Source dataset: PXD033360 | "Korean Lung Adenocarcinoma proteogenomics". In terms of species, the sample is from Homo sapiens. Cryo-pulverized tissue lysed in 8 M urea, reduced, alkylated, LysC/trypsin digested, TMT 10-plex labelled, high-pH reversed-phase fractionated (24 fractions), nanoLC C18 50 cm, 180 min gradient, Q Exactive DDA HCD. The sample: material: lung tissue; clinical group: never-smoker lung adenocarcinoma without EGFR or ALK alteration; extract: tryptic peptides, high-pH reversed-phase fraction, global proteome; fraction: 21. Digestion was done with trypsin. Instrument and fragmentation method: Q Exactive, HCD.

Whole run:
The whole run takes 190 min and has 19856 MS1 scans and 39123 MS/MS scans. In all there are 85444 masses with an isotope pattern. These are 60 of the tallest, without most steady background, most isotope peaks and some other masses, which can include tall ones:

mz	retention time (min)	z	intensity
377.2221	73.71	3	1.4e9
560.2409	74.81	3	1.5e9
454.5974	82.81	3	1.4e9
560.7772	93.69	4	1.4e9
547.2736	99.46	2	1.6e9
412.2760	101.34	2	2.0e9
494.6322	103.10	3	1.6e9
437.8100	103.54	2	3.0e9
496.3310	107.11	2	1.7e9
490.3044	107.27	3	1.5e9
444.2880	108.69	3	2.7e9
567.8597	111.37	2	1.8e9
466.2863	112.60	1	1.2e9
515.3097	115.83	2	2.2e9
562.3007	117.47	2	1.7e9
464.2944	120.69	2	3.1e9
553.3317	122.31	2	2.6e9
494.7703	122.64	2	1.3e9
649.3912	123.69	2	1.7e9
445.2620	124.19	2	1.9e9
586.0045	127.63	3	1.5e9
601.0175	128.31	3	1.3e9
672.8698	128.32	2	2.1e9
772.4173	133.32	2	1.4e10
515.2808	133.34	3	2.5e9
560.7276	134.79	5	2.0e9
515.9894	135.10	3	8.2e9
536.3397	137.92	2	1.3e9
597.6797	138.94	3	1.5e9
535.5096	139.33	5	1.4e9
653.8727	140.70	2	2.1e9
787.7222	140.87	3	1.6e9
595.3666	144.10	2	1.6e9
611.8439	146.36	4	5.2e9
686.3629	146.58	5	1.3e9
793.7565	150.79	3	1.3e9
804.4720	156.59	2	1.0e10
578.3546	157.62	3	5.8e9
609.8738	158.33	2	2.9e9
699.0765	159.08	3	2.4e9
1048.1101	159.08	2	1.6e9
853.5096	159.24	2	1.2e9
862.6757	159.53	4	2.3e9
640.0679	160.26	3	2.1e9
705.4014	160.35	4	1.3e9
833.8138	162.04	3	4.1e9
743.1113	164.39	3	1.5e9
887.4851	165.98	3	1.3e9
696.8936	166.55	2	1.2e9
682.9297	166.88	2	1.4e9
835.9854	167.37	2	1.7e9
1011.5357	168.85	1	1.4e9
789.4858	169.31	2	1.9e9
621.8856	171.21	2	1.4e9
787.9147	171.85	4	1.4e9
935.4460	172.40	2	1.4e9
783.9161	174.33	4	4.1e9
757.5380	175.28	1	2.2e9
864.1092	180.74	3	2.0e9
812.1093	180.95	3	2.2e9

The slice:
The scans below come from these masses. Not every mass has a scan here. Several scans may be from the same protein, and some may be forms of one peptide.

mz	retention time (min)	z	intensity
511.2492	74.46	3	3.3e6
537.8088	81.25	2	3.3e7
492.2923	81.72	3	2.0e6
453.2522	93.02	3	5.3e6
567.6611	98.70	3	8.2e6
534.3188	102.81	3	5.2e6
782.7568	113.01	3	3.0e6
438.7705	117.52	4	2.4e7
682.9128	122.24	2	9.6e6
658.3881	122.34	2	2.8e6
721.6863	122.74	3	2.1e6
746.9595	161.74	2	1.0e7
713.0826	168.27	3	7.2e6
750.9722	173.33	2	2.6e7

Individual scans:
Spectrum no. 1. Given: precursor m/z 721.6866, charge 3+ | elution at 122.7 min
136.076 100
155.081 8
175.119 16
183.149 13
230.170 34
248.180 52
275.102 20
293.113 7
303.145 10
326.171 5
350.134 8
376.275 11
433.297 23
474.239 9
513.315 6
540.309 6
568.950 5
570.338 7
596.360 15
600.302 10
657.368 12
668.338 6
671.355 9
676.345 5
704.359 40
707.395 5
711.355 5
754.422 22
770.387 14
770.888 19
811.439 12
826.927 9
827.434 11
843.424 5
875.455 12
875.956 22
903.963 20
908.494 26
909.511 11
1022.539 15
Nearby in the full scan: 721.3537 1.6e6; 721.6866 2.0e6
Fragment matches: 175.12 y(1) +R, 513.32 y(4) +PQL, 570.34 y(5) +G, 657.37 y(6) +S, 754.42 y(7) +P, 811.44 y(8) +G, 908.49 y(9) +P, 1022.54 y(10) +N, 671.36 y(12) 2+ +YR, 293.11 b(2) +[+42.0106]-SY, 350.13 b(3) +G, 275.10 b(2)-H2O, 155.08 internal GP, 326.17 internal PLD, 136.08 immonium Y
Possible identities:
  [+42.0106]-SYGPLDM[+15.9949]YRNPGPSGPQLR (confidence 90%)
From: Syntaxin-12 (STX12, Q86Y82)

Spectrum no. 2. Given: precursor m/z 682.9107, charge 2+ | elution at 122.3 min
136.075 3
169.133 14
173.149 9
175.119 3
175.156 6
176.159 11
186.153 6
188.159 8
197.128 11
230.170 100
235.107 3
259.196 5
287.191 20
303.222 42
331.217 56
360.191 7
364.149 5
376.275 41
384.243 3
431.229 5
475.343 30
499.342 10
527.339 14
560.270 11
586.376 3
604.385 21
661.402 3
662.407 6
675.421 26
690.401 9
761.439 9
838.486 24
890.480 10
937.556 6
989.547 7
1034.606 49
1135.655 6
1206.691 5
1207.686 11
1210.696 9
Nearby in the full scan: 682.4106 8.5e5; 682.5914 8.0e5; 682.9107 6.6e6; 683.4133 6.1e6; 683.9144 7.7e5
Fragment matches: 376.28 y(1) +K[+229.1629], 475.34 y(2) +V, 604.39 y(3) +E, 675.42 y(4) +A, 838.49 y(5) +Y, 937.56 y(6) +V, 1034.61 y(7) +P, 331.22 b(1) +[+229.1629]-T, 527.34 b(3) +PV, 690.40 b(4) +Y, 761.44 b(5) +A, 890.48 b(6) +E, 989.55 b(7) +V, 586.38 y(3)-H2O, 303.22 a(1), 499.34 a(3), 662.41 a(4), 169.13 internal PV-CO, 197.13 internal PV, 235.11 internal YA, 360.19 internal PVY, 364.15 internal YAE, 431.23 internal PVYA, 560.27 internal PVYAE, 136.08 immonium Y, 230.17 intact tag
Possible identities:
  [+229.1629]-TPVYAEVK[+229.1629] (confidence 99%)
From: Protein argonaute-2 (AGO2, Q9UKV8) (or a close relative)

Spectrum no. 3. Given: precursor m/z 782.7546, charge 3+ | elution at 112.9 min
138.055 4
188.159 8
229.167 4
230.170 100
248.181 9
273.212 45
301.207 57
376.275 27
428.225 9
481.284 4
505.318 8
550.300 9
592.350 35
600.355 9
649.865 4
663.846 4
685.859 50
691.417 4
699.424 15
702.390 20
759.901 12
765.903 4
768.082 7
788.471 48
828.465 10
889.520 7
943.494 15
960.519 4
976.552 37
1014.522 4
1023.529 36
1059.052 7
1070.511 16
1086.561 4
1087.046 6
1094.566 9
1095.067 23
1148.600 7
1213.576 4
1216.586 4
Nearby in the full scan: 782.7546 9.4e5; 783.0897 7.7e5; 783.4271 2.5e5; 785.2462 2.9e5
Fragment matches: 376.28 y(1) +K[+229.1629], 505.32 y(2) +E, 592.35 y(3) +S, 691.42 y(4) +V, 788.47 y(5) +P, 889.52 y(6) +T, 976.55 y(7) +S, 1148.60 y(9) +GD, 702.39 y(11) 2+ +RV, 759.90 y(12) 2+ +D, 1023.53 y(17) 2+, 301.21 b(1) +[+229.1629]-A, 600.36 b(4) +PTT, 699.42 b(5) +V, 828.47 b(6) +E, 943.49 b(7) +D, 550.30 b(8) 2+ +R, 685.86 b(11) 2+ +VGD, 1014.52 y(17)-H2O 2+, 273.21 a(1), 428.23 internal DRVG, 230.17 intact tag
Possible identities:
  [+229.1629]-APTTVEDRVGDSTPVSEK[+229.1629] (confidence 99%)
From: Golgi reassembly-stacking protein 2 (GORASP2, Q9H8Y8)

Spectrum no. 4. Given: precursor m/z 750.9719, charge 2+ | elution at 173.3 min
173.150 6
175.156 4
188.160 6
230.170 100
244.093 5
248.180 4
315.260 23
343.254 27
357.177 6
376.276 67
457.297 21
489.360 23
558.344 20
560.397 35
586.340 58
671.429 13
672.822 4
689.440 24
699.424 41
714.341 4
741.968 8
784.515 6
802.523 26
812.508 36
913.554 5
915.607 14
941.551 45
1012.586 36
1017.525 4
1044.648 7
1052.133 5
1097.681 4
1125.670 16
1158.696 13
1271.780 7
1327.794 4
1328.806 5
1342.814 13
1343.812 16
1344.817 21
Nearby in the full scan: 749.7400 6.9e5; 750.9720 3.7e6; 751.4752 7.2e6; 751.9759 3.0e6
Fragment matches: 376.28 y(1) +K[+229.1629], 489.36 y(2) +I, 560.40 y(3) +A, 689.44 y(4) +E, 802.52 y(5) +L, 915.61 y(6) +L, 1044.65 y(7) +E, 1158.70 y(8) +N, 343.25 b(1) +[+229.1629]-L, 457.30 b(2) +N, 586.34 b(3) +E, 699.42 b(4) +L, 812.51 b(5) +L, 941.55 b(6) +E, 1012.59 b(7) +A, 1125.67 b(8) +I, 671.43 y(4)-H2O, 784.52 y(5)-H2O, 315.26 a(1), 558.34 a(3), 913.55 a(6), 1097.68 a(8), 741.97 precursor-H2O 2+, 244.09 internal NE, 357.18 internal NEL, 230.17 intact tag
Possible identities:
  [+229.1629]-LNELLEAIK[+229.1629] (confidence 99%)
From: Arf-GAP with SH3 domain, ANK repeat and PH domain-containing protein 1 (ASAP1, Q9ULH1)

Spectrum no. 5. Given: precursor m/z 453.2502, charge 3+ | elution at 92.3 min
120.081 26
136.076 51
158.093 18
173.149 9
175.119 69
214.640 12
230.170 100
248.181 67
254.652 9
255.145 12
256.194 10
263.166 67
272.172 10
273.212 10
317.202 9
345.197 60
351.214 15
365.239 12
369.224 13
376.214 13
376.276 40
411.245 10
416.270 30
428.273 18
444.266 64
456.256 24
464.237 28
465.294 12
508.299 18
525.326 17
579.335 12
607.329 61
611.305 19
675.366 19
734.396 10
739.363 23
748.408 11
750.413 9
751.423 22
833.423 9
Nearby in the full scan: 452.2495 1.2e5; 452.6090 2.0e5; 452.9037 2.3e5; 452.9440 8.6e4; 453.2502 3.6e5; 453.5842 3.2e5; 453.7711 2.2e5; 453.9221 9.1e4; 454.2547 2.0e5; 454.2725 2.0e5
Fragment matches: 175.12 y(1) +R, 428.27 y(3) +PR, 214.64 y(3) 2+, 525.33 y(4) +P, 263.17 y(4) 2+, 751.42 y(6) +PE, 376.21 y(6) 2+, 345.20 b(1) +[+229.1629]-D, 444.27 b(2) +V, 607.33 b(3) +Y, 833.42 b(5) +PE, 158.09 y(1)-NH3, 411.25 y(3)-NH3, 508.30 y(4)-NH3, 254.65 y(4)-NH3 2+, 734.40 y(6)-NH3, 317.20 a(1), 416.27 a(2), 579.34 a(3), 351.21 internal PPR, 136.08 immonium Y, 230.17 intact tag
Possible identities:
  [+229.1629]-DVYPEPPRR (confidence 99%)
From: NADH dehydrogenase [ubiquinone] 1 beta subcomplex subunit 10 (NDUFB10, O96000)

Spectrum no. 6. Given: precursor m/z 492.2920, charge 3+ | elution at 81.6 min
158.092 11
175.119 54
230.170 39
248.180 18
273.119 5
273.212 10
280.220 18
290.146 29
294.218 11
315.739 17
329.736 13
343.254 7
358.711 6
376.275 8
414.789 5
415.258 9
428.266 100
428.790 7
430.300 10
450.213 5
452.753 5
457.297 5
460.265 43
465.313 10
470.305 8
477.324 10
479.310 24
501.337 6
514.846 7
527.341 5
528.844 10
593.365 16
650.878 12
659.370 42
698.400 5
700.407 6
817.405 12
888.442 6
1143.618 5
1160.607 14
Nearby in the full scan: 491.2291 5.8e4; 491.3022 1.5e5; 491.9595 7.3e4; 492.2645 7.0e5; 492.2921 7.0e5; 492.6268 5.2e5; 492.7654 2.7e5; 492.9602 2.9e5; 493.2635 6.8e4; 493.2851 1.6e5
Fragment matches: 175.12 y(1) +R, 290.15 y(2) +D, 817.41 y(7), 888.44 y(8) +A, 294.22 b(1) 2+ +[+229.1629]-K[+229.1629], 329.74 b(2) 2+ +A, 428.79 b(4) 2+ +PT, 479.31 b(5) 2+ +T, 528.84 b(6) 2+ +V, 593.37 b(7) 2+ +E, 650.88 b(8) 2+ +D, 158.09 y(1)-NH3, 273.12 y(2)-NH3, 470.31 b(5)-H2O 2+, 230.17 intact tag
Possible identities:
  [+229.1629]-K[+229.1629]APTTVEDR (confidence 99%)
From: Golgi reassembly-stacking protein 2 (GORASP2, Q9H8Y8)

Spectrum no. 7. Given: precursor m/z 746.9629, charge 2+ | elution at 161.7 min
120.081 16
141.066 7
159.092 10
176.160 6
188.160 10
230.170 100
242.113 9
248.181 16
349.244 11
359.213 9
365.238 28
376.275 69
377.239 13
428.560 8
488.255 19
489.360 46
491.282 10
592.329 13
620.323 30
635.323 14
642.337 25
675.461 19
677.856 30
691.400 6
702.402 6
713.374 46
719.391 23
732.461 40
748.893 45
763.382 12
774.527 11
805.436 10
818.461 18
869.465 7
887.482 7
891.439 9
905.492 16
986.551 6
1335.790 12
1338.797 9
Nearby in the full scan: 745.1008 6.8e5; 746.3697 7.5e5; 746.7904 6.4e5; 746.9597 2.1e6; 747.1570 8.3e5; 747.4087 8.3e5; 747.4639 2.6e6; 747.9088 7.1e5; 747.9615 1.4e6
Fragment matches: 376.28 y(1) +K[+229.1629], 489.36 y(2) +L, 675.46 y(4) +SV, 774.53 y(5) +V, 377.24 b(1) +[+229.1629]-F, 491.28 b(2) +N, 620.32 b(3) +E, 719.39 b(4) +V, 818.46 b(5) +V, 905.49 b(6) +S, 887.48 b(6)-H2O, 986.55 b(7)-H2O, 349.24 a(1), 592.33 a(3), 691.40 a(4), 120.08 immonium F, 230.17 intact tag
Possible identities:
  [+229.1629]-FNEVVSVLK[+229.1629] (confidence 99%)
From: Unconventional myosin-VI (MYO6, Q9UM54)

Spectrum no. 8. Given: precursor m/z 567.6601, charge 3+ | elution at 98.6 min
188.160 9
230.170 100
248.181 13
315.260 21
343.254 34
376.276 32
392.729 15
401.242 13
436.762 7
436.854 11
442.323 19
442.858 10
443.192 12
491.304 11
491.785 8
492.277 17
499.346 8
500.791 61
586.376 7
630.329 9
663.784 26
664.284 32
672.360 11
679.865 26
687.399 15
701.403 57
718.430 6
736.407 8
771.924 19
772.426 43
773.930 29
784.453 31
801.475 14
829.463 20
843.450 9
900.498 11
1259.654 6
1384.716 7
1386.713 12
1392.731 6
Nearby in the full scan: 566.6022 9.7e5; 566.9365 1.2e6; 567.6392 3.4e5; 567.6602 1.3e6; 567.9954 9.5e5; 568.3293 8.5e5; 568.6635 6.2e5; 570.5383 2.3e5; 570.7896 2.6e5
Fragment matches: 376.28 y(1) +K[+229.1629], 491.30 y(2) +D, 801.48 y(5) +PGR, 401.24 y(5) 2+, 436.76 y(6) 2+ +A, 500.79 y(7) 2+ +Q, 1259.65 y(10) +GSD, 630.33 y(10) 2+, 679.87 y(11) 2+ +V, 343.25 b(1) +[+229.1629]-L, 442.32 b(2) +V, 499.35 b(3) +G, 586.38 b(4) +S, 701.40 b(5) +D, 829.46 b(6) +Q, 900.50 b(7) +A, 687.40 y(4)-NH3, 784.45 y(5)-NH3, 392.73 y(5)-NH3 2+, 491.79 y(7)-H2O 2+, 492.28 y(7)-NH3 2+, 315.26 a(1), 230.17 intact tag
Possible identities:
  [+229.1629]-LVGSDQAPGRDK[+229.1629] (confidence 99%)
From: Rab-like protein 6 (RABL6, Q3YEC7)

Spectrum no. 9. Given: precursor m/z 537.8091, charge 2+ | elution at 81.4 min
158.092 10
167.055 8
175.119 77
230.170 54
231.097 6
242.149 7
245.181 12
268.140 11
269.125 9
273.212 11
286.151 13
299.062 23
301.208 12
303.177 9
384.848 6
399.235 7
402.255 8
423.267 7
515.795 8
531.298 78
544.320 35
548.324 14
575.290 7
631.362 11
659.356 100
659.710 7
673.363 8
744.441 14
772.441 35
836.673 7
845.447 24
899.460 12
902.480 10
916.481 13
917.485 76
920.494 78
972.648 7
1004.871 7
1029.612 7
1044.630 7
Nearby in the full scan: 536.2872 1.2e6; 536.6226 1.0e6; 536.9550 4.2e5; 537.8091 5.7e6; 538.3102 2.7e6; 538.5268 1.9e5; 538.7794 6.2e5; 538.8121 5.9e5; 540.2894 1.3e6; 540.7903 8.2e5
Fragment matches: 175.12 y(1) +R, 303.18 y(2) +Q, 544.32 y(4) +QL, 673.36 y(5) +E, 301.21 b(1) +[+229.1629]-A, 402.26 b(2) +T, 531.30 b(3) +E, 659.36 b(4) +Q, 772.44 b(5) +L, 158.09 y(1)-NH3, 286.15 y(2)-NH3, 399.24 y(3)-NH3, 273.21 a(1), 631.36 a(4), 744.44 a(5), 231.10 internal TE, 242.15 internal QL, 230.17 intact tag
Possible identities:
  [+229.1629]-ATEQLQR (confidence 98%)
From: Syntaxin-12 (STX12, Q86Y82)

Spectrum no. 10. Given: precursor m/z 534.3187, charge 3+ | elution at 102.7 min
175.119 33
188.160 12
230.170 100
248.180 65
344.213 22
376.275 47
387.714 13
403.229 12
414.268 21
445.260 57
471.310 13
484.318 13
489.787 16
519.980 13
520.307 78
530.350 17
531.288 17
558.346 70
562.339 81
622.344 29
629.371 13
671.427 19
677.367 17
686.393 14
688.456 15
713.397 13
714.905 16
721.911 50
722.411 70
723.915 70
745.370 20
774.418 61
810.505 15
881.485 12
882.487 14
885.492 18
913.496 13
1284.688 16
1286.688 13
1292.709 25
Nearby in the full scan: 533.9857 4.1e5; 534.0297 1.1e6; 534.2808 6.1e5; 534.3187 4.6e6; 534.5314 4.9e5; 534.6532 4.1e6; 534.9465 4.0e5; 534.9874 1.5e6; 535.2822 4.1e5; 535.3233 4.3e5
Fragment matches: 376.28 y(1) +K[+229.1629], 562.34 y(3) +GE, 677.37 y(4) +D, 774.42 y(5) +P, 387.71 y(5) 2+, 629.37 y(9) 2+, 344.21 b(1) +[+229.1629]-N, 445.26 b(2) +T, 558.35 b(3) +L, 671.43 b(4) +I, 414.27 b(5) 2+ +R, 520.31 b(7) 2+ +PD, 913.50 y(6)-NH3, 810.51 b(5)-NH3, 530.35 a(3), 230.17 intact tag
Possible identities:
  [+229.1629]-NTLIRPDGEK[+229.1629] (confidence 99%)
From: Large ribosomal subunit protein uL23 (RPL23A, P62750)

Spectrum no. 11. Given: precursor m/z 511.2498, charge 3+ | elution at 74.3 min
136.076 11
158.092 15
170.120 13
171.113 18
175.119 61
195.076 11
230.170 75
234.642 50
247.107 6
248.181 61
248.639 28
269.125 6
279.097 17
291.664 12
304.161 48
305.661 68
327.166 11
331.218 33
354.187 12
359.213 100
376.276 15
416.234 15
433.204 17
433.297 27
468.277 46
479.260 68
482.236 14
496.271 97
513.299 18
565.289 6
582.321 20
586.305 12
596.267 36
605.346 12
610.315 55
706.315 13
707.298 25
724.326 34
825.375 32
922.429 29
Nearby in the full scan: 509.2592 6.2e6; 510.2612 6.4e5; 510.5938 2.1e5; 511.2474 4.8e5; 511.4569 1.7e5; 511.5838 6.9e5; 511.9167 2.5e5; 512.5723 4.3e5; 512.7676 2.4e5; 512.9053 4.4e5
Fragment matches: 175.12 y(1) +R, 304.16 y(2) +E, 433.20 y(3) +E, 596.27 y(4) +Y, 724.33 y(5) +Q, 825.38 y(6) +T, 922.43 y(7) +P, 359.21 b(1) +[+229.1629]-E, 496.27 b(2) +H, 248.64 b(2) 2+, 610.32 b(3) +N, 305.66 b(3) 2+, 354.19 b(4) 2+ +P, 158.09 y(1)-NH3, 706.32 y(5)-H2O, 707.30 y(5)-NH3, 331.22 a(1), 468.28 a(2), 582.32 a(3), 327.17 internal PTQ, 136.08 immonium Y, 230.17 intact tag
Possible identities:
  [+229.1629]-EHNPTQYEER (confidence 99%)
From: Integrin-linked kinase-associated serine/threonine phosphatase 2C (ILKAP, Q9H0C8)

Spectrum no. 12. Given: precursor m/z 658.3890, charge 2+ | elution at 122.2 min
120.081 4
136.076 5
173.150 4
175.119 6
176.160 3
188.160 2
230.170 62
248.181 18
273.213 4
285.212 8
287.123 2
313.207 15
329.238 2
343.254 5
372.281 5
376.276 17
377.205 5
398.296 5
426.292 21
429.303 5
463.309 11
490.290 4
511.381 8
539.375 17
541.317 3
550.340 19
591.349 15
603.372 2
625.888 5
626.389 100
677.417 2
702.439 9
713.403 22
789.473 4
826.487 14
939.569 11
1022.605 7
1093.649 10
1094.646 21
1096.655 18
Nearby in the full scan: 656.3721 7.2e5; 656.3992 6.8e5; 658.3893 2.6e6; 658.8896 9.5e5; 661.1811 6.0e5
Fragment matches: 376.28 y(1) +K[+229.1629], 463.31 y(2) +S, 550.34 y(3) +S, 713.40 y(4) +Y, 826.49 y(5) +I, 939.57 y(6) +L, 377.21 b(1) +[+229.1629]-M[+15.9949], 490.29 b(2) +L, 603.37 b(3) +I, 426.29 b(2)-CH4SO, 539.38 b(3)-CH4SO, 702.44 b(4)-CH4SO, 789.47 b(5)-CH4SO, 626.39 precursor-CH4SO 2+, 136.08 immonium Y, 230.17 intact tag
Possible identities:
  [+229.1629]-M[+15.9949]LIYSSK[+229.1629] (confidence 80%)
  [+229.1629]-M[+15.9949]LLYSSK[+229.1629] (confidence 15%)
The I/L forms fit the peaks equally well.
From: Golgi reassembly-stacking protein 2 (GORASP2, Q9H8Y8) (or a close relative)

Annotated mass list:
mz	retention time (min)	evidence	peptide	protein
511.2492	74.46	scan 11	[+229.1629]-EHNPTQYEER	ILKAP
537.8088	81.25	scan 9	[+229.1629]-ATEQLQR	STX12
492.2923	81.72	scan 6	[+229.1629]-K[+229.1629]APTTVEDR	GORASP2
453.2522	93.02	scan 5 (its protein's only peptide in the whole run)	[+229.1629]-DVYPEPPRR	NDUFB10 (rests on one peptide)
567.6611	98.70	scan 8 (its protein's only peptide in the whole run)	[+229.1629]-LVGSDQAPGRDK[+229.1629]	RABL6 (rests on one peptide)
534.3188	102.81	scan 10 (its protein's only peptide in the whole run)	[+229.1629]-NTLIRPDGEK[+229.1629]	RPL23A (rests on one peptide)
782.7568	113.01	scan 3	[+229.1629]-APTTVEDRVGDSTPVSEK[+229.1629]	GORASP2
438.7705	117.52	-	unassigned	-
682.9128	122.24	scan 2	[+229.1629]-TPVYAEVK[+229.1629]	AGO2 (or a close relative)
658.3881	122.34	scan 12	[+229.1629]-M[+15.9949]LIYSSK[+229.1629] (I or L uncertain)	GORASP2 (or a close relative)
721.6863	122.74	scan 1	[+42.0106]-SYGPLDM[+15.9949]YRNPGPSGPQLR	STX12
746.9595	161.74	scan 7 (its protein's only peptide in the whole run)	[+229.1629]-FNEVVSVLK[+229.1629]	MYO6 (rests on one peptide)
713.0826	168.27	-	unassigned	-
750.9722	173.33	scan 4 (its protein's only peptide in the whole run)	[+229.1629]-LNELLEAIK[+229.1629]	ASAP1 (rests on one peptide)

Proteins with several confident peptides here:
- Scans 1 and 9: 2 peptides of Syntaxin-12 (STX12, Q86Y82). These scans cover residues 2-20 and 233-239 of its 276 residues.
- Scans 3, 6 and 12: 3 peptides of Golgi reassembly-stacking protein 2 (GORASP2, Q9H8Y8). These scans cover residues 69-75 and 420-438 of its 452 residues. 1 of the peptides could also come from a close relative.